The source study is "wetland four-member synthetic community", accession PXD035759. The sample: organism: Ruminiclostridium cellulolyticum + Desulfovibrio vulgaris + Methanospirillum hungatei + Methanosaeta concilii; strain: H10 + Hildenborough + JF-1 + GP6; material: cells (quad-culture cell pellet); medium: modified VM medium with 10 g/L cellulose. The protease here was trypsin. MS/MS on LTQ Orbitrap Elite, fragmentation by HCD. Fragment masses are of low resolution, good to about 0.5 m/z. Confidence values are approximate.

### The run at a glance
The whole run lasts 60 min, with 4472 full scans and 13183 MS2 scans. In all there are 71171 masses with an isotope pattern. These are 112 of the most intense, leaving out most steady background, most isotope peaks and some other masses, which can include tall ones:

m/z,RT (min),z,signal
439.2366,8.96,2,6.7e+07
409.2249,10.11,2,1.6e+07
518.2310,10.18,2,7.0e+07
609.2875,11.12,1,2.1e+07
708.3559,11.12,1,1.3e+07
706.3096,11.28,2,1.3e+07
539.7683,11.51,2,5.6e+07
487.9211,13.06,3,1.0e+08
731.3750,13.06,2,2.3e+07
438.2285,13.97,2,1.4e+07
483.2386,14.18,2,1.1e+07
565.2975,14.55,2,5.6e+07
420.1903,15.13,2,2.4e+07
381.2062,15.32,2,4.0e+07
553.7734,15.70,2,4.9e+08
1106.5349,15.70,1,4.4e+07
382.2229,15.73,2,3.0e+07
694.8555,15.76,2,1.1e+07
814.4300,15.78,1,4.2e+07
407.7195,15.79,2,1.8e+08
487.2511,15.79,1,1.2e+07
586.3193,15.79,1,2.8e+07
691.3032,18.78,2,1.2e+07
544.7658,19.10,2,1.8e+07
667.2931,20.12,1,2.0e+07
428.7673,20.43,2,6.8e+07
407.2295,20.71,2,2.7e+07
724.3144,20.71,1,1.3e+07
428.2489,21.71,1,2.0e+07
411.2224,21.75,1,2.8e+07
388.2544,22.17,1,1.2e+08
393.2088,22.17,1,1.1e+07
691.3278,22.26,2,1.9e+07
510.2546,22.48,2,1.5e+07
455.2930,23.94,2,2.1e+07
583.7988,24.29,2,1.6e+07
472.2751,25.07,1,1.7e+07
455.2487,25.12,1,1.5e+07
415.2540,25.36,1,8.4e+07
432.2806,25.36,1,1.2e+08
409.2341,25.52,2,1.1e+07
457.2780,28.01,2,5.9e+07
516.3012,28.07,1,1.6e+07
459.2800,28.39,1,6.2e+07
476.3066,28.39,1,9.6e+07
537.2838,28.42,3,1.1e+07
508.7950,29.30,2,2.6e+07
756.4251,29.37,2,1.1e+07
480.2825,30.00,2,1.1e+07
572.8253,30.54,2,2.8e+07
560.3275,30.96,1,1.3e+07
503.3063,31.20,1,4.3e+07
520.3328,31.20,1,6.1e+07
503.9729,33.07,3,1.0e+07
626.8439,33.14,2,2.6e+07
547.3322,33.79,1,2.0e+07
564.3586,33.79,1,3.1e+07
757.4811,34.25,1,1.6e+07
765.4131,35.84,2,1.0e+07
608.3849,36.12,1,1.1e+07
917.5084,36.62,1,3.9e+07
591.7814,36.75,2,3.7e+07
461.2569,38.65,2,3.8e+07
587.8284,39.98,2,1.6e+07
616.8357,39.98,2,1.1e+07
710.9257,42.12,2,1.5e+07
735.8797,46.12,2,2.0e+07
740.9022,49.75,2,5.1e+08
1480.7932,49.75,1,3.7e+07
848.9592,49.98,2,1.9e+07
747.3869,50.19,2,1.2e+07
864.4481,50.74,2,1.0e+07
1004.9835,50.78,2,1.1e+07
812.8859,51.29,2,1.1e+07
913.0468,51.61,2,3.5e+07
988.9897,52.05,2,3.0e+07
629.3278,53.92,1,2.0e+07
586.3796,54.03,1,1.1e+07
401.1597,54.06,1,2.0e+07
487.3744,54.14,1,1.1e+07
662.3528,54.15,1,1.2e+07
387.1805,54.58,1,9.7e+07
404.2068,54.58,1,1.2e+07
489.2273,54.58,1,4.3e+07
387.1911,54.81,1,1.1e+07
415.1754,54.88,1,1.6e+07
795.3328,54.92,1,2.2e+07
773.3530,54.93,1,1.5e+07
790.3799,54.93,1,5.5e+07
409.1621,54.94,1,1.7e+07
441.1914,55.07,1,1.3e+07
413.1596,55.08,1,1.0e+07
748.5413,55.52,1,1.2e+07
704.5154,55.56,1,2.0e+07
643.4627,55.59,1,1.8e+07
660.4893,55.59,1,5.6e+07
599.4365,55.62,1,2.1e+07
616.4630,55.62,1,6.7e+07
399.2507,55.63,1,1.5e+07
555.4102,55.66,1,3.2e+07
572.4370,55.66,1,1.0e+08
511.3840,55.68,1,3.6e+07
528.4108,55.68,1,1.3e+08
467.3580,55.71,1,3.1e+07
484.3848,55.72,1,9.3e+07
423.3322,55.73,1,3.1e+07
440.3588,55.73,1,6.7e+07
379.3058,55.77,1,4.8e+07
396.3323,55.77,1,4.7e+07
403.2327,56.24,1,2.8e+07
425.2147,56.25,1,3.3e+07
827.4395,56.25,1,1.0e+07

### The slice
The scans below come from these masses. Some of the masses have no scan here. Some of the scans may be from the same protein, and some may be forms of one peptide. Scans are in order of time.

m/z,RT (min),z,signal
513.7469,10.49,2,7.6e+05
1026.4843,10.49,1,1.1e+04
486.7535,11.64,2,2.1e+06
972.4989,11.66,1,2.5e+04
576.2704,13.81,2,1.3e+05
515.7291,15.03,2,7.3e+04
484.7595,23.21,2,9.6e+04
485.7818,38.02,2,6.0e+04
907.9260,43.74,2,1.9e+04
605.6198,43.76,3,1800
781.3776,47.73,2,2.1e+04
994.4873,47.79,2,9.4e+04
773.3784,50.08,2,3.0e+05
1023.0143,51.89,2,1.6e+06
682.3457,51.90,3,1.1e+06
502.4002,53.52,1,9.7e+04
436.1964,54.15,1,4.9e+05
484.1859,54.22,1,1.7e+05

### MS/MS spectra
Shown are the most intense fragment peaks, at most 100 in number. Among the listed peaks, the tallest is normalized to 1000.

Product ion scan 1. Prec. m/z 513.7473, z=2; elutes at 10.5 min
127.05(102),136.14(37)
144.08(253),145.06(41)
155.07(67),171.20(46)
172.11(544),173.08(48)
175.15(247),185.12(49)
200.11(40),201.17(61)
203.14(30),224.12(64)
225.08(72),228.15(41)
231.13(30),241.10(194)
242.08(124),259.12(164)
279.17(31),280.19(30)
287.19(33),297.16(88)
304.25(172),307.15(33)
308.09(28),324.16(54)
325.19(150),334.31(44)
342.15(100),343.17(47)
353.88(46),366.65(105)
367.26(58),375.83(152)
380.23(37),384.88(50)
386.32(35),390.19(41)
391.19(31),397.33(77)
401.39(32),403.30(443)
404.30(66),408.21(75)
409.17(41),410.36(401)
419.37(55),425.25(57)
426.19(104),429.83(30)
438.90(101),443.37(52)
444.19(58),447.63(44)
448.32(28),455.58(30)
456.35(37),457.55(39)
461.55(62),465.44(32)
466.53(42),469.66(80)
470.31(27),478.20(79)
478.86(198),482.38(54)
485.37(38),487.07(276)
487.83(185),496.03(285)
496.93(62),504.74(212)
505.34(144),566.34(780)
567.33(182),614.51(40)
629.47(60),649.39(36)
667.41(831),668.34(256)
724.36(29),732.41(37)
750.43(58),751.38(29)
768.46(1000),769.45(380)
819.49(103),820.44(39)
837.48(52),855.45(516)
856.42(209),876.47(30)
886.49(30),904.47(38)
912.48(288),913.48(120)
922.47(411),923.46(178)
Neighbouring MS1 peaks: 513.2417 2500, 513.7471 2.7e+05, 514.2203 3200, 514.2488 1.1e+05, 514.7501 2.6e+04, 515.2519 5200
Ions assigned: y1 +R = 175.15, y2 +E = 304.25, y3 +V = 403.30, y4 +Y = 566.34, y5 +T = 667.41, y6 +T = 768.46, y7 +S = 855.45, y8 +G = 912.48, b2 +NG = 172.11, b3 +S = 259.12, y2-NH3 = 287.19, y5-H2O = 649.39, y6-H2O = 750.43, y7-H2O = 837.48, b2-NH3 = 155.07, b3-H2O = 241.10, b4-H2O = 342.15, b5-NH3 = 444.19, a2 = 144.08, a3 = 231.13, p-H2O²⁺ = 504.74, imm. Y = 136.14, y3+i = 404.30, y4+i = 567.33, y5+i = 668.34, y6+i = 769.45, y7+i = 856.42, y8+i = 913.48
Assignment: NGSTTYVER, 99%

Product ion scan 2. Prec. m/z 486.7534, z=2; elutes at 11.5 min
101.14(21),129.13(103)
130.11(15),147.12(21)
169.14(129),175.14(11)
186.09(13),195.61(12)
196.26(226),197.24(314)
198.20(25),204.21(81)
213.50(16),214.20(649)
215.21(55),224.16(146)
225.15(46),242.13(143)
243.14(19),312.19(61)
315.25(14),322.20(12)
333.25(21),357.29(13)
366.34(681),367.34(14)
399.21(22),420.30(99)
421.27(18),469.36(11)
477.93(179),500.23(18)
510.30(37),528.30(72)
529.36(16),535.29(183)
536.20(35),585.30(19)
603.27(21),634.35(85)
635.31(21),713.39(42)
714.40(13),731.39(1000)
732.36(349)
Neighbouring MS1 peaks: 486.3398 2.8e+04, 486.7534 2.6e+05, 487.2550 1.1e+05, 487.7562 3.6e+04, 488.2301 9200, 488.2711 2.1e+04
Ions assigned: y1 +K = 147.12, y2 +G = 204.21, y3 +E = 333.25, y4 +S = 420.30, y5 +D = 535.29, y6 +V = 634.35, y7 +P = 731.39, y7²⁺ = 366.34, b2 +QI = 242.13, y1-H2O = 129.13, y7-H2O = 713.39, b2-H2O = 224.16, a1 = 101.14, a2 = 214.20, p-H2O²⁺ = 477.93, y5+i = 536.20, y6+i = 635.31, y7+i = 732.36
Assignment: QIPVDSEGK, 99%

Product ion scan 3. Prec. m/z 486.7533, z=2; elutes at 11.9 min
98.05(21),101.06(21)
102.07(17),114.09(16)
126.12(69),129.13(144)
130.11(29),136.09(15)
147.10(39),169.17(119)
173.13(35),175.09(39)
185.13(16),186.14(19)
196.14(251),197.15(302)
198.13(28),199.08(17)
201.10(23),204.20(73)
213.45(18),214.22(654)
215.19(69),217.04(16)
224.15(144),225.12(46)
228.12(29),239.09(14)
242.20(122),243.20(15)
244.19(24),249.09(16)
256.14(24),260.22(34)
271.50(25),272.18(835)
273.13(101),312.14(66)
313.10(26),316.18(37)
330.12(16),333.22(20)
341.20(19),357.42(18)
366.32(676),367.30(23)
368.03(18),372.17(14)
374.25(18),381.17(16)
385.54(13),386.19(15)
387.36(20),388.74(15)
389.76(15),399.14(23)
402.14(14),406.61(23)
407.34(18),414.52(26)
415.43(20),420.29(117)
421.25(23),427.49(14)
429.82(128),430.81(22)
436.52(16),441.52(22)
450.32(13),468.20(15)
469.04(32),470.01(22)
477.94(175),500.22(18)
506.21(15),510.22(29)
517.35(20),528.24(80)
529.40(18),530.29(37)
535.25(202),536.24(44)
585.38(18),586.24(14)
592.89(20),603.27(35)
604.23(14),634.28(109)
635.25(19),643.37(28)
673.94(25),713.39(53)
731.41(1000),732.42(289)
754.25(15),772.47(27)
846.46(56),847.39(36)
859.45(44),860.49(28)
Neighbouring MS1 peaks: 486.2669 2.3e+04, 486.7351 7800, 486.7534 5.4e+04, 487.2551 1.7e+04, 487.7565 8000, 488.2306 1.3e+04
Same precursor as scan 2 and at about the same time. The peaks in common include that scan's y1, y2, y3, y4, y5, y6, y7 and y7²⁺.
Ions assigned: y1 +K = 147.10, y2 +G = 204.20, y3 +E = 333.22, y4 +S = 420.29, y5 +D = 535.25, y6 +V = 634.28, y7 +P = 731.41, y7²⁺ = 366.32, b2 +QI = 242.20, y1-H2O = 129.13, y3-NH3 = 316.18, y7-H2O = 713.39, b2-H2O = 224.15, a1 = 101.06, a2 = 214.22, p-H2O²⁺ = 477.94, y6+i = 635.25, y7+i = 732.42
Assignment: QIPVDSEGK, 98%

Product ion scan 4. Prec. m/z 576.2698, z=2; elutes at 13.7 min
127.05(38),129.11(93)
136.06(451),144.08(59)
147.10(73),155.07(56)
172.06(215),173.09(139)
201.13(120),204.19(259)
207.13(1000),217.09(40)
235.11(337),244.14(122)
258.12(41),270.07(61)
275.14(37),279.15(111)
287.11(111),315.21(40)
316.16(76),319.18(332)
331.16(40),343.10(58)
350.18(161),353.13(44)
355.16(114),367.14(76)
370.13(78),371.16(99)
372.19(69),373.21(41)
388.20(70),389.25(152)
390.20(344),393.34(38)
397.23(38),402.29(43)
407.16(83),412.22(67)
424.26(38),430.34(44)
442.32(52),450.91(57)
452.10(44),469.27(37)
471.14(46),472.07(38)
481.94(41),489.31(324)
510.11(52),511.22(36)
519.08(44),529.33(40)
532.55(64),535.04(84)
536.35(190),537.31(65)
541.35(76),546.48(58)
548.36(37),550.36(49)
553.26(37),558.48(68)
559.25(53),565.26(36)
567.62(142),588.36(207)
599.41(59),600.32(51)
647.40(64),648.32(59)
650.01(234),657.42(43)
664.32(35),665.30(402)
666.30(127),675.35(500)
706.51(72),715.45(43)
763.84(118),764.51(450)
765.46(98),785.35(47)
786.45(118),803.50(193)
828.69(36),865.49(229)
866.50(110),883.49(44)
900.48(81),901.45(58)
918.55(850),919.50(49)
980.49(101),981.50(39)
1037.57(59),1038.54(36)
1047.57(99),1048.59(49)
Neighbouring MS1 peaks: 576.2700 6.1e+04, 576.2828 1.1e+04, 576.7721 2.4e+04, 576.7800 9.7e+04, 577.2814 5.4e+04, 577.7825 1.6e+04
Ions assigned: y1 +K = 147.10, y2 +Q = 275.14, y3 +N = 389.25, y4 +F = 536.35, y5 +E = 665.30, y6 +V = 764.51, y7 +T = 865.49, y8 +D = 980.49, y9 +G = 1037.57, b2 +NG = 172.06, b3 +D = 287.11, b4 +T = 388.20, y1-H2O = 129.11, y5-H2O = 647.40, b2-NH3 = 155.07, b3-NH3 = 270.07, b4-H2O = 370.13, b4-NH3 = 371.16, b5-H2O = 469.27, a2 = 144.08, p-H2O²⁺ = 567.62, y4+i = 537.31, y5+i = 666.30, y6+i = 765.46, y7+i = 866.50, y8+i = 981.50, y9+i = 1038.54
Assignment: NGDTVEFNQK, 99%

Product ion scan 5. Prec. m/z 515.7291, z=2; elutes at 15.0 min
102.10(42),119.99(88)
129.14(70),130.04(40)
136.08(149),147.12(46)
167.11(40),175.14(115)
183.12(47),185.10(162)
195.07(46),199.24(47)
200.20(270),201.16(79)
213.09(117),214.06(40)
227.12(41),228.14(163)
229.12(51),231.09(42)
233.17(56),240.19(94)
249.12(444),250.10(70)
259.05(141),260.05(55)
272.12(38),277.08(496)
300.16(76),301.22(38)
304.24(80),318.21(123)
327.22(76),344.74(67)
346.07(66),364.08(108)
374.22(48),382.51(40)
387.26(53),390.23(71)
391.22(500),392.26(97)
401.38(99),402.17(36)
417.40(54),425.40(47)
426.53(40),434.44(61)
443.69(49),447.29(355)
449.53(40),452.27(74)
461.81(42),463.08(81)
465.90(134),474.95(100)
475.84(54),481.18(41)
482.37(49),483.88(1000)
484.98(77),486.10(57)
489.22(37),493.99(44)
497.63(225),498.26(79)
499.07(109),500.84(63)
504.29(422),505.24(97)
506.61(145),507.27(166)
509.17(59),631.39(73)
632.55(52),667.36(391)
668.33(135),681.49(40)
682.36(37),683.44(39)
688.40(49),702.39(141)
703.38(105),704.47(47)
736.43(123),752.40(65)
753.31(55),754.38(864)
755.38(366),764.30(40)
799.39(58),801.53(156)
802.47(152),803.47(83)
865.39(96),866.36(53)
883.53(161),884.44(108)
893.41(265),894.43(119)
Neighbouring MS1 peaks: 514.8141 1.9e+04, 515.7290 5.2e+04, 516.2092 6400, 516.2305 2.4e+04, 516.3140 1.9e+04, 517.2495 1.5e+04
Ions assigned: y1 +R = 175.14, y2 +E = 304.24, y3 +S = 391.22, y4 +L = 504.29, y5 +Y = 667.36, y6 +S = 754.38, y7 +E = 883.53, b2 +M(+15.99)E = 277.08, b3 +S = 364.08, y3-NH3 = 374.22, y7-H2O = 865.39, b2-H2O = 259.05, b3-H2O = 346.07, b4-H2O = 509.17, a1 = 119.99, a2 = 249.12, p-H2O²⁺ = 506.61, imm. Y = 136.08, y3+i = 392.26, y4+i = 505.24, y5+i = 668.33, y6+i = 755.38, y7+i = 884.44
Assignment: M(+15.99)ESYLSER, 99%

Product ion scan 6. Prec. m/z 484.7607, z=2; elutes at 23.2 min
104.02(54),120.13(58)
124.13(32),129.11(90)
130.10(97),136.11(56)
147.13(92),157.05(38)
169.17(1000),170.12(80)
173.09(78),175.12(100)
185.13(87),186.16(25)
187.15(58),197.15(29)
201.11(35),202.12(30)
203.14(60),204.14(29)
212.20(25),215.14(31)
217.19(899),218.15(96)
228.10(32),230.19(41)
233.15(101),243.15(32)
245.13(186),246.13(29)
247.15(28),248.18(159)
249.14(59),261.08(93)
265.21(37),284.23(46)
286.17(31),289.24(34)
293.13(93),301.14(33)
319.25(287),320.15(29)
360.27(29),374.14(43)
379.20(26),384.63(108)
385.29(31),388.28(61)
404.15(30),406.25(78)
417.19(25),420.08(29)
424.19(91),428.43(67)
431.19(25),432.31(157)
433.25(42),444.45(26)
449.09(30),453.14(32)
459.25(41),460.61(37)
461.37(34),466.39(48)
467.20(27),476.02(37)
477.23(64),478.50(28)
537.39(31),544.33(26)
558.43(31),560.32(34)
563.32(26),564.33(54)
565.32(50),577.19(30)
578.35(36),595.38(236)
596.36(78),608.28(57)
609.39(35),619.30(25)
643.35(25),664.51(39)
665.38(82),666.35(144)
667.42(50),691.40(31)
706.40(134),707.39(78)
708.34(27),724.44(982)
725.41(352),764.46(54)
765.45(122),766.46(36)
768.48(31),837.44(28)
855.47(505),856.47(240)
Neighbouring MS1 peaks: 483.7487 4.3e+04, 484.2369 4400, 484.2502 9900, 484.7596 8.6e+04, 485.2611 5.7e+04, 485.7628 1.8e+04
Ions assigned: y1 +K = 147.13, y2 +T = 248.18, y3 +A = 319.25, y4 +I = 432.31, y5 +Y = 595.38, y6 +E = 724.44, y7 +M = 855.47, b2 +LM = 245.13, b3 +E = 374.14, y1-H2O = 129.11, y1-NH3 = 130.10, y2-H2O = 230.19, y5-NH3 = 578.35, y6-H2O = 706.40, y7-H2O = 837.44, a2 = 217.19, imm. M = 104.02, imm. Y = 136.11, y4+i = 433.25, y5+i = 596.36, y6+i = 725.41, y7+i = 856.47
Assignment: LMEYIATK, 99%

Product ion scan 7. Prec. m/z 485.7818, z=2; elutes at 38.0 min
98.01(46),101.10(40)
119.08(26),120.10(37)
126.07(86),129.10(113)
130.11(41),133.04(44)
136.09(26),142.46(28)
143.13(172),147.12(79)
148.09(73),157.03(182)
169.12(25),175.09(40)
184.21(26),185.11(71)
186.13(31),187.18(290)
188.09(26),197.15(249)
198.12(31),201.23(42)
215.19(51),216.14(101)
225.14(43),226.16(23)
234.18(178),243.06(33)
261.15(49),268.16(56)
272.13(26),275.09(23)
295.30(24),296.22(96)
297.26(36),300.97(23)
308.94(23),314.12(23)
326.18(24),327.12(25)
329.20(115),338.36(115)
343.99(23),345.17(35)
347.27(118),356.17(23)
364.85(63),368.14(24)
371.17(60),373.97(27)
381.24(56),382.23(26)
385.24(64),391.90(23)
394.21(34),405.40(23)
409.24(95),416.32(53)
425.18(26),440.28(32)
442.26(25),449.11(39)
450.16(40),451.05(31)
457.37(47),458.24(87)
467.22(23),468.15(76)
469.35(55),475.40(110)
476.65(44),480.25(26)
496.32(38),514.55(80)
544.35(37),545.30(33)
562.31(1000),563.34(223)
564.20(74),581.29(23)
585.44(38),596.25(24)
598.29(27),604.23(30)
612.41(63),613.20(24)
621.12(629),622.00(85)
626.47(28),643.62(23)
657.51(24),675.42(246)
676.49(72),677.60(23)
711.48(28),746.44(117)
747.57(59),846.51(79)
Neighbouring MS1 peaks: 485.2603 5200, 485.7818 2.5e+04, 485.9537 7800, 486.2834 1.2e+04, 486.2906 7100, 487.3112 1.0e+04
Ions assigned: y1 +K = 147.12, y2 +S = 234.18, y3 +L = 347.27, y4 +Q = 475.40, y5 +S = 562.31, y6 +L = 675.42, y6²⁺ = 338.36, y7 +A = 746.44, b2 +(-17.03)-QI = 225.14, b3 +A = 296.22, b4 +L = 409.24, b5 +S = 496.32, y1-H2O = 129.10, y2-H2O = 216.14, y4-NH3 = 458.24, y5-H2O = 544.35, a2 = 197.15, a3 = 268.16, y3-H2O or y6-H2O²⁺ = 329.20, y5+i = 563.34, y6+i = 676.49, y7+i = 747.57
Assignment: (-17.03)-QIALSQLSK, 99%

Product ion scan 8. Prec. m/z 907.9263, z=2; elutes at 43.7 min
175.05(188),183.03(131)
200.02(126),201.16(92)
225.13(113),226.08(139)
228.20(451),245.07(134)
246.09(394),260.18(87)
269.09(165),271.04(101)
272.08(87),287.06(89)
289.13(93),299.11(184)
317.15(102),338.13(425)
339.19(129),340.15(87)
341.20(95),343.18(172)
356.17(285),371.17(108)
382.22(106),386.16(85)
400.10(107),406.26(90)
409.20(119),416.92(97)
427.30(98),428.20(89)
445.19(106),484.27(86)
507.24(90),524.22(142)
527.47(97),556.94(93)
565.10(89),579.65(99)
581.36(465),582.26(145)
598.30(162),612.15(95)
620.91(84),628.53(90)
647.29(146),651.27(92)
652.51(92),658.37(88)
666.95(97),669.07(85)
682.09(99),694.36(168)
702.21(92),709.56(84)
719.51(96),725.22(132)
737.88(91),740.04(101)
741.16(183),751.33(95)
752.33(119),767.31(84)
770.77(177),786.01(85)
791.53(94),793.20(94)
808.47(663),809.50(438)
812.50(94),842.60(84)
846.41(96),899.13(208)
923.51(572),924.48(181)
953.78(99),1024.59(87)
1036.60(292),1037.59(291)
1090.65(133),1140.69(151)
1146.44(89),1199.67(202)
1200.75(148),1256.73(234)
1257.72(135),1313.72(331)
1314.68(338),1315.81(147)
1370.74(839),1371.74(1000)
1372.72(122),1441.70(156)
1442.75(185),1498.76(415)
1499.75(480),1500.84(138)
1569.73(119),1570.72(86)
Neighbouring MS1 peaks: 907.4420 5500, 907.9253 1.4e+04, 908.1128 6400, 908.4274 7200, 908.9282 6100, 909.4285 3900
Ions assigned: y2 +YR = 338.13, y3 +W = 524.22, y4 +G = 581.36, y5 +I = 694.36, y7 +GG = 808.47, y8 +D = 923.51, y9 +L = 1036.60, y10 +Y = 1199.67, y11 +G = 1256.73, y12 +G = 1313.72, y13 +G = 1370.74, y14 +A = 1441.70, y15 +G = 1498.76, y16 +A = 1569.73, b3 +SSA = 246.09, b4 +A = 317.15, b6 +GA = 445.19, b3-H2O = 228.20, b4-H2O = 299.11, b5-H2O = 356.17, b6-H2O = 427.30, b7-H2O = 484.27, b9-H2O = 598.30, a4 = 289.13, b2 or y1 = 175.05, p-H2O²⁺ = 899.13, y4+i = 582.26, y7+i = 809.50, y8+i = 924.48, y10+i = 1200.75, y11+i = 1257.72, y12+i = 1314.68, y15+i = 1499.75, y16+i = 1570.72
Assignment: SSAAGAGGGYLDGGIGWYR, 99%

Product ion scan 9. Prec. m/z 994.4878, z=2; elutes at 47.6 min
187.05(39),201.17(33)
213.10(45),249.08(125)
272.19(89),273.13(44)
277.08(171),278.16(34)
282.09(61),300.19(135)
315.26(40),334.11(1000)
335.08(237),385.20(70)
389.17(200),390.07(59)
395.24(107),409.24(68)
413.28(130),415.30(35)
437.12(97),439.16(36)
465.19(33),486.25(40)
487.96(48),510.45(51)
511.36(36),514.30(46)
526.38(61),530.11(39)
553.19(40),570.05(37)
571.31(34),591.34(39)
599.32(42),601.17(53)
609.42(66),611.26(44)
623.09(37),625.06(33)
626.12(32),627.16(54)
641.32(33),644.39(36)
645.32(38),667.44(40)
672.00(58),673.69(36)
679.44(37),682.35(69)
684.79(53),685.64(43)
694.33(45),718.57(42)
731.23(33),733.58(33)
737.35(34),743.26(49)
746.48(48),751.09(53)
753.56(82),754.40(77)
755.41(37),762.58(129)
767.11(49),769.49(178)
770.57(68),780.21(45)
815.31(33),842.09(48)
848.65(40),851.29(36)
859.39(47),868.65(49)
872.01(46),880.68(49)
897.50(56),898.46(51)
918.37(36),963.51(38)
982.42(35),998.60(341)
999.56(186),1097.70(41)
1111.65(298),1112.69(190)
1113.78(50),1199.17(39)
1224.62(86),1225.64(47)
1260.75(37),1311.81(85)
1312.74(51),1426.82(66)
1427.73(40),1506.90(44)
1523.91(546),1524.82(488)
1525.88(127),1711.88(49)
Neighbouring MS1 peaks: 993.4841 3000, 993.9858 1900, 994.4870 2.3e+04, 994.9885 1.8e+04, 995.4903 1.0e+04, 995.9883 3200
Ions assigned: y3 +YVK = 409.24, y4 +T = 510.45, y5 +T = 611.26, y6 +A = 682.35, y7 +S = 769.49, y8 +Q = 897.50, y9 +T = 998.60, y10 +I = 1111.65, y11 +I = 1224.62, y12 +S = 1311.81, y13 +D = 1426.82, y14 +P = 1523.91, y14²⁺ = 762.58, y16 +GM = 1711.88, b2 +FE = 277.08, b3 +G = 334.11, b4 +M = 465.19, y14-NH3 = 1506.90, y14-H2O²⁺ = 753.56, b8-H2O = 859.39, a2 = 249.08, a4 = 437.12, y7+i = 770.57, y9+i = 999.56, y10+i = 1112.69, y11+i = 1225.64, y12+i = 1312.74, y13+i = 1427.73, y14+i = 1524.82
Assignment: FEGMPDSIITQSATTYVK, 99%

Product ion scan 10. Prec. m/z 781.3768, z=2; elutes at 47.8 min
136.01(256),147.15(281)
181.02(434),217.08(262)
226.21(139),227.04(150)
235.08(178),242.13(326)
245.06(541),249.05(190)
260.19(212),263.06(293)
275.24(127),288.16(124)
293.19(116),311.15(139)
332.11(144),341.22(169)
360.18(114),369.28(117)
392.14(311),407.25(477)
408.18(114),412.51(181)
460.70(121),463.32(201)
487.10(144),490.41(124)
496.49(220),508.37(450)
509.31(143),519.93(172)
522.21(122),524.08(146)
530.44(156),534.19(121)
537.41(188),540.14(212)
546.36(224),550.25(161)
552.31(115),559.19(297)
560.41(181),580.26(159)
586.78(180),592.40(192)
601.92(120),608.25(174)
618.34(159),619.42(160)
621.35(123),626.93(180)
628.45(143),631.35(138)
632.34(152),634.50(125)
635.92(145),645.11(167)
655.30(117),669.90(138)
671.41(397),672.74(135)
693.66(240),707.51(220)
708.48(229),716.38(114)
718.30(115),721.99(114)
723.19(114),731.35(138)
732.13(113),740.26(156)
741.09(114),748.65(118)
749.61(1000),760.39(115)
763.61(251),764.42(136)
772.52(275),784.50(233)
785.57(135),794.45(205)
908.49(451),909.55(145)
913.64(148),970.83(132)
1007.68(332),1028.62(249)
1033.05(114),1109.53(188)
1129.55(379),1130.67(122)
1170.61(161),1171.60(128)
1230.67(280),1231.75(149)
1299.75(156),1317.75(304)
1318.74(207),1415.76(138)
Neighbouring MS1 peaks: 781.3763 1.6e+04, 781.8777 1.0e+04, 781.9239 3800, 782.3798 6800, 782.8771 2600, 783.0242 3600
Ions assigned: y1 +K = 147.15, y2 +L = 260.19, y3 +F = 407.25, y4 +T = 508.37, y5 +Y = 671.41, y6 +L = 784.50, y7 +E = 913.64, y8 +D = 1028.62, y9 +T = 1129.55, y10 +T = 1230.67, y11 +S = 1317.75, b2 +M(+15.99)P = 245.06, b3 +S = 332.11, b5 +TT = 534.19, b12 = 1415.76, y2-H2O = 242.13, b2-H2O = 227.04, b6-H2O = 631.35, b7-H2O = 760.39, a2 = 217.08, p-H2O²⁺ = 772.52, imm. Y = 136.01, y3+i = 408.18, y4+i = 509.31, y6+i = 785.57, y9+i = 1130.67, y10+i = 1231.75, y11+i = 1318.74
Assignment: M(+15.99)PSTTDELYTFLK, 99%

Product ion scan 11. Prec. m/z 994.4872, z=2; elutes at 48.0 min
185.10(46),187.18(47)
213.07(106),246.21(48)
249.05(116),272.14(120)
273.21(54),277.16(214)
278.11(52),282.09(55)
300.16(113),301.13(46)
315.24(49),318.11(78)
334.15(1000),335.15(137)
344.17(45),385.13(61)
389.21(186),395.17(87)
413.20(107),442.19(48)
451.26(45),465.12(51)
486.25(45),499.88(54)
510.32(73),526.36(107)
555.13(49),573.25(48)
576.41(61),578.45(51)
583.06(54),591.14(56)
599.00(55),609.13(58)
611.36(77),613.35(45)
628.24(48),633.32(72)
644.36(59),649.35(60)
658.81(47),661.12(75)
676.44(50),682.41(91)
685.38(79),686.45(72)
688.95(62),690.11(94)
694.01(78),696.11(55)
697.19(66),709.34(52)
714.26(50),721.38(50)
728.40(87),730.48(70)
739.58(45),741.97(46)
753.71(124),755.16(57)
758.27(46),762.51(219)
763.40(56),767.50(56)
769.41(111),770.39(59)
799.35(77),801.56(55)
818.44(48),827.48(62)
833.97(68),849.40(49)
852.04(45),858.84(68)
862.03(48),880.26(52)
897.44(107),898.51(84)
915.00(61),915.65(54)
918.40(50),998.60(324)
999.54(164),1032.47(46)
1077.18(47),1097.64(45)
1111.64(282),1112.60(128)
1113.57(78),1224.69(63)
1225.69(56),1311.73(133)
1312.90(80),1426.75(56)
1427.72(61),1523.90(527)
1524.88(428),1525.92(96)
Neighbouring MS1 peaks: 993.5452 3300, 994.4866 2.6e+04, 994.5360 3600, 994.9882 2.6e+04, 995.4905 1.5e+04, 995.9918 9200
Same precursor as scan 9 and at about the same time. Recurring here: that scan's y8, y9, y10, y11, y12, y13, y14 and y14²⁺.
Ions assigned: y2 +VK = 246.21, y4 +TY = 510.32, y5 +T = 611.36, y6 +A = 682.41, y7 +S = 769.41, y8 +Q = 897.44, y9 +T = 998.60, y9²⁺ = 499.88, y10 +I = 1111.64, y11 +I = 1224.69, y12 +S = 1311.73, y13 +D = 1426.75, y14 +P = 1523.90, y14²⁺ = 762.51, b2 +FE = 277.16, b3 +G = 334.15, b4 +M = 465.12, a2 = 249.05, a6 = 649.35, a8 = 849.40, y7+i = 770.39, y9+i = 999.54, y10+i = 1112.60, y11+i = 1225.69, y12+i = 1312.90, y13+i = 1427.72, y14+i = 1524.88
Assignment: FEGMPDSIITQSATTYVK, 99%

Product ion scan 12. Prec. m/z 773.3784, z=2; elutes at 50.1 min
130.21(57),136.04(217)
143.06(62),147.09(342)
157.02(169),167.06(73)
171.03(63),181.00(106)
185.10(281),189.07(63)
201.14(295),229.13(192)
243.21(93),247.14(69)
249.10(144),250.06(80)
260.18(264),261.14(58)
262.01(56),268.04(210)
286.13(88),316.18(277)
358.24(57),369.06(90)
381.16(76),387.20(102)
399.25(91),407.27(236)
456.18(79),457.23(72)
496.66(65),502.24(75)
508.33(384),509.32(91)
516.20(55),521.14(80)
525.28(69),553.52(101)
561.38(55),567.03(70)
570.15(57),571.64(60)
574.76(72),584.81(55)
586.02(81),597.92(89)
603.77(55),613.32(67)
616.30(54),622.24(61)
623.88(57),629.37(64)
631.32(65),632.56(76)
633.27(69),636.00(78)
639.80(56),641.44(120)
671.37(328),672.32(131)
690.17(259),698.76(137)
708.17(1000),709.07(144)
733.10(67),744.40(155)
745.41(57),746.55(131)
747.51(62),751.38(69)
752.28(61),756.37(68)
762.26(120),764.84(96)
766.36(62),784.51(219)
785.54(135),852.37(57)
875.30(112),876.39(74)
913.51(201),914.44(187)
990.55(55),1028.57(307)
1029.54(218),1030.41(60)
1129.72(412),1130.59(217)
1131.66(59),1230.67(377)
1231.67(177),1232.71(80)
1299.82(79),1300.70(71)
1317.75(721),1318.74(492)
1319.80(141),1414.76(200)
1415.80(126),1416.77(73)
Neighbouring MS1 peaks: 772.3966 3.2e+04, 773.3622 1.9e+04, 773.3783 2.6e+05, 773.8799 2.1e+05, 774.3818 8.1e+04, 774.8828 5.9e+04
Against scan 10, this peptide measures about 16.00 Da lighter. The peaks in common include scan 10's y4, y5, y6, y7, y8, y9, y10 and y11. Shifted by that mass: scan 10's b2 to 229.13, b3 to 316.18.
Ions assigned: y1 +K = 147.09, y2 +L = 260.18, y3 +F = 407.27, y4 +T = 508.33, y5 +Y = 671.37, y6 +L = 784.51, y7 +E = 913.51, y8 +D = 1028.57, y9 +T = 1129.72, y10 +T = 1230.67, y11 +S = 1317.75, y12 +P = 1414.76, y12²⁺ = 708.17, b2 +MP = 229.13, b3 +S = 316.18, b6 +TTD = 633.27, b7 +E = 762.26, b8 +L = 875.30, y1-NH3 = 130.21, y2-NH3 = 243.21, b4-H2O = 399.25, b7-H2O = 744.40, a2 = 201.14, imm. Y = 136.04, y4+i = 509.32, y5+i = 672.32, b7-H2O+i = 745.41, y6+i = 785.54, b8+i = 876.39, y8+i = 1029.54, y9+i = 1130.59, y10+i = 1231.67, y11+i = 1318.74, y12+i = 1415.80
Assignment: MPSTTDELYTFLK, 99%

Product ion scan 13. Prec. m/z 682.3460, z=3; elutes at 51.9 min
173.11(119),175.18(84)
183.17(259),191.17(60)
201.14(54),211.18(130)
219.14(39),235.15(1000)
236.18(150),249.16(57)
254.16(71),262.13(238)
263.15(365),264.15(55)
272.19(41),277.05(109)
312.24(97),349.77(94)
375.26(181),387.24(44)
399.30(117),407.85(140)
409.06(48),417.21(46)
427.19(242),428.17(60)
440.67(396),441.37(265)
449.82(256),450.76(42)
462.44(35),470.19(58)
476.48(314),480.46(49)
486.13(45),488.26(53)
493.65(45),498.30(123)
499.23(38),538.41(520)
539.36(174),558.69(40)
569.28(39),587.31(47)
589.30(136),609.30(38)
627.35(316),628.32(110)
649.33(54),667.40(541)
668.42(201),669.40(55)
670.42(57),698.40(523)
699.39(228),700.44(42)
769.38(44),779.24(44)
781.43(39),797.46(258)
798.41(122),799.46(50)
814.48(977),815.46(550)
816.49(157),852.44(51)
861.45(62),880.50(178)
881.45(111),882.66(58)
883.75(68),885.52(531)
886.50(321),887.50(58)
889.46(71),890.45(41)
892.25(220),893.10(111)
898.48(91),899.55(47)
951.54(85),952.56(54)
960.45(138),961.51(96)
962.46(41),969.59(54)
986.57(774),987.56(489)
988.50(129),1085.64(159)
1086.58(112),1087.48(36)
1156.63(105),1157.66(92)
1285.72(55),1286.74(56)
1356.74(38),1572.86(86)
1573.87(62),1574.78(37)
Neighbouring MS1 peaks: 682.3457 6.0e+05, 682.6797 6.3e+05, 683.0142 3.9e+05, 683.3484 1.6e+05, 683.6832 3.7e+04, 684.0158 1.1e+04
Ions assigned: y1 +R = 175.18, y2 +S = 262.13, y3 +L = 375.26, y4 +Y = 538.41, y5 +E = 667.40, y6 +F = 814.48, y6²⁺ = 407.85, y7 +A = 885.52, y8 +T = 986.57, y9 +V = 1085.64, y10 +A = 1156.63, y11 +E = 1285.72, y12 +A = 1356.74, y14 +TD = 1572.86, y16²⁺ +PI = 892.25, b2 +YV = 263.15, b8 = 889.46, b9 +A = 960.45, y5-H2O = 649.33, y6-NH3 = 797.46, y8-NH3 = 969.59, a2 = 235.15, a8 = 861.45, y4+i = 539.36, y5+i = 668.42, y6-NH3+i = 798.41, y6+i = 815.46, y7+i = 886.50, b8+i = 890.45, b9+i = 961.51, y8+i = 987.56, y9+i = 1086.58, y10+i = 1157.66, y11+i = 1286.74, y14+i = 1573.87
Assignment: YVPITDAEAVTAFEYLSR, 99%

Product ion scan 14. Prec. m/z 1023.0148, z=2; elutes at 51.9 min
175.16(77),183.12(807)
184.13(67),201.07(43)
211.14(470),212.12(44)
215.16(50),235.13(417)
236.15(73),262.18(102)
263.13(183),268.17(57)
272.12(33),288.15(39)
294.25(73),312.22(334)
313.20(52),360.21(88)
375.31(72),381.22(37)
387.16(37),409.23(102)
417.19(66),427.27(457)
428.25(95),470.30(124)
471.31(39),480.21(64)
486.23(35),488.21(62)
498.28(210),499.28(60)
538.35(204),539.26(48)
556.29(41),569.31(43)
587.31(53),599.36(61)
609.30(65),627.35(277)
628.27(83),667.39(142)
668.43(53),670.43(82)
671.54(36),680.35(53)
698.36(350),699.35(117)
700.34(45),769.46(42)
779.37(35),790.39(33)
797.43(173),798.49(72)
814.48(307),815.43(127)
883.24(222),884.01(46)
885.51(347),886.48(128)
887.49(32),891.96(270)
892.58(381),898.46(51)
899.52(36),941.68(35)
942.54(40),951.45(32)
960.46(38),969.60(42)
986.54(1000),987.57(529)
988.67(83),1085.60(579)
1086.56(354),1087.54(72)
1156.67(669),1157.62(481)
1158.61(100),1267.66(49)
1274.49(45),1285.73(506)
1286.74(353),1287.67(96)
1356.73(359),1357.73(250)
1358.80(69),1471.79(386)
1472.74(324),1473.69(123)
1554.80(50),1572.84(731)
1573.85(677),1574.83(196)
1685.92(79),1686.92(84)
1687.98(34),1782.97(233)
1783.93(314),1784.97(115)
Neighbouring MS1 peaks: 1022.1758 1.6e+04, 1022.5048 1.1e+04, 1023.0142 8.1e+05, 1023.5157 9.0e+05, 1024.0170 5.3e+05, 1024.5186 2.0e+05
Same neutral mass as scan 13, in a different charge state and at about the same time. The peaks in common include that scan's y7, y8, y9, y10, y11, y12, y14 and y16²⁺.
Ions assigned: y1 +R = 175.16, y2 +S = 262.18, y3 +L = 375.31, y4 +Y = 538.35, y5 +E = 667.39, y6 +F = 814.48, y7 +A = 885.51, y8 +T = 986.54, y9 +V = 1085.60, y10 +A = 1156.67, y11 +E = 1285.73, y12 +A = 1356.73, y13 +D = 1471.79, y14 +T = 1572.84, y15 +I = 1685.92, y16 +P = 1782.97, y16²⁺ = 891.96, y17²⁺ +V = 941.68, b2 +YV = 263.13, b3 +P = 360.21, b9 = 960.46, b16 = 1783.93, y6-NH3 = 797.43, y8-NH3 = 969.60, y11-H2O = 1267.66, y14-H2O = 1554.80, y16-H2O²⁺ = 883.24, b5-H2O = 556.29, b9-H2O = 942.54, a2 = 235.13, y4+i = 539.26, y5+i = 668.43, y6-NH3+i = 798.49, y6+i = 815.43, y7+i = 886.48, y8+i = 987.57, y9+i = 1086.56, y10+i = 1157.62, y11+i = 1286.74, y12+i = 1357.73, y13+i = 1472.74, y14+i = 1573.85, y15+i = 1686.92, b16+i = 1784.97
Assignment: YVPITDAEAVTAFEYLSR, 99%

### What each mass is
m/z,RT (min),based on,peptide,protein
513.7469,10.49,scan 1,NGSTTYVER,PP-loop domain protein (B8I0Z1)
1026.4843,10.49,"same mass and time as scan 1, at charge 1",NGSTTYVER,PP-loop domain protein (B8I0Z1)
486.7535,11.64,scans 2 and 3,QIPVDSEGK,PP-loop domain protein (B8I0Z1)
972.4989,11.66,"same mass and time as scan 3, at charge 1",QIPVDSEGK,PP-loop domain protein (B8I0Z1)
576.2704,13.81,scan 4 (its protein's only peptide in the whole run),NGDTVEFNQK,RNA-binding S4 domain protein (B8I3R4) (rests on one peptide)
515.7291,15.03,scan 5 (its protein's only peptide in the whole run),M(+15.99)ESYLSER,PHP domain protein (B8I4X5) (rests on one peptide)
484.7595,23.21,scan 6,LMEYIATK,PP-loop domain protein (B8I0Z1)
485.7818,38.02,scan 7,(-17.03)-QIALSQLSK,ABC transporter related (B8I0H3)
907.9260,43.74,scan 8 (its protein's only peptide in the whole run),SSAAGAGGGYLDGGIGWYR,cellulase (B8I0M0) (rests on one peptide)
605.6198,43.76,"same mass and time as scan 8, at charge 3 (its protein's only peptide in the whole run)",SSAAGAGGGYLDGGIGWYR,cellulase (B8I0M0) (rests on one peptide)
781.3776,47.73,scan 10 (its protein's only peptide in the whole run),M(+15.99)PSTTDELYTFLK,Extracellular solute-binding protein family 1 (B8I9B8) (rests on one peptide)
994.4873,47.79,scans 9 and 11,FEGMPDSIITQSATTYVK,ABC transporter related (B8I0H3)
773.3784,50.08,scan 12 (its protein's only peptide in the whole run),MPSTTDELYTFLK,Extracellular solute-binding protein family 1 (B8I9B8) (rests on one peptide)
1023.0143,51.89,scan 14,YVPITDAEAVTAFEYLSR,trpB
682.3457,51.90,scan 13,YVPITDAEAVTAFEYLSR,trpB
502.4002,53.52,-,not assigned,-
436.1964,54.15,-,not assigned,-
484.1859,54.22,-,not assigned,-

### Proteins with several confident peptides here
- Scans 1, 2, 3 and 6: 3 peptides of PP-loop domain protein (Ccel_3258, B8I0Z1). These scans cover residues 14-22 and 289-305 of its 355 residues.
- Scans 7, 9 and 11: 2 peptides of ABC transporter related (Ccel_1191, B8I0H3). These scans cover residues 196-213 and 743-751 of its 755 residues.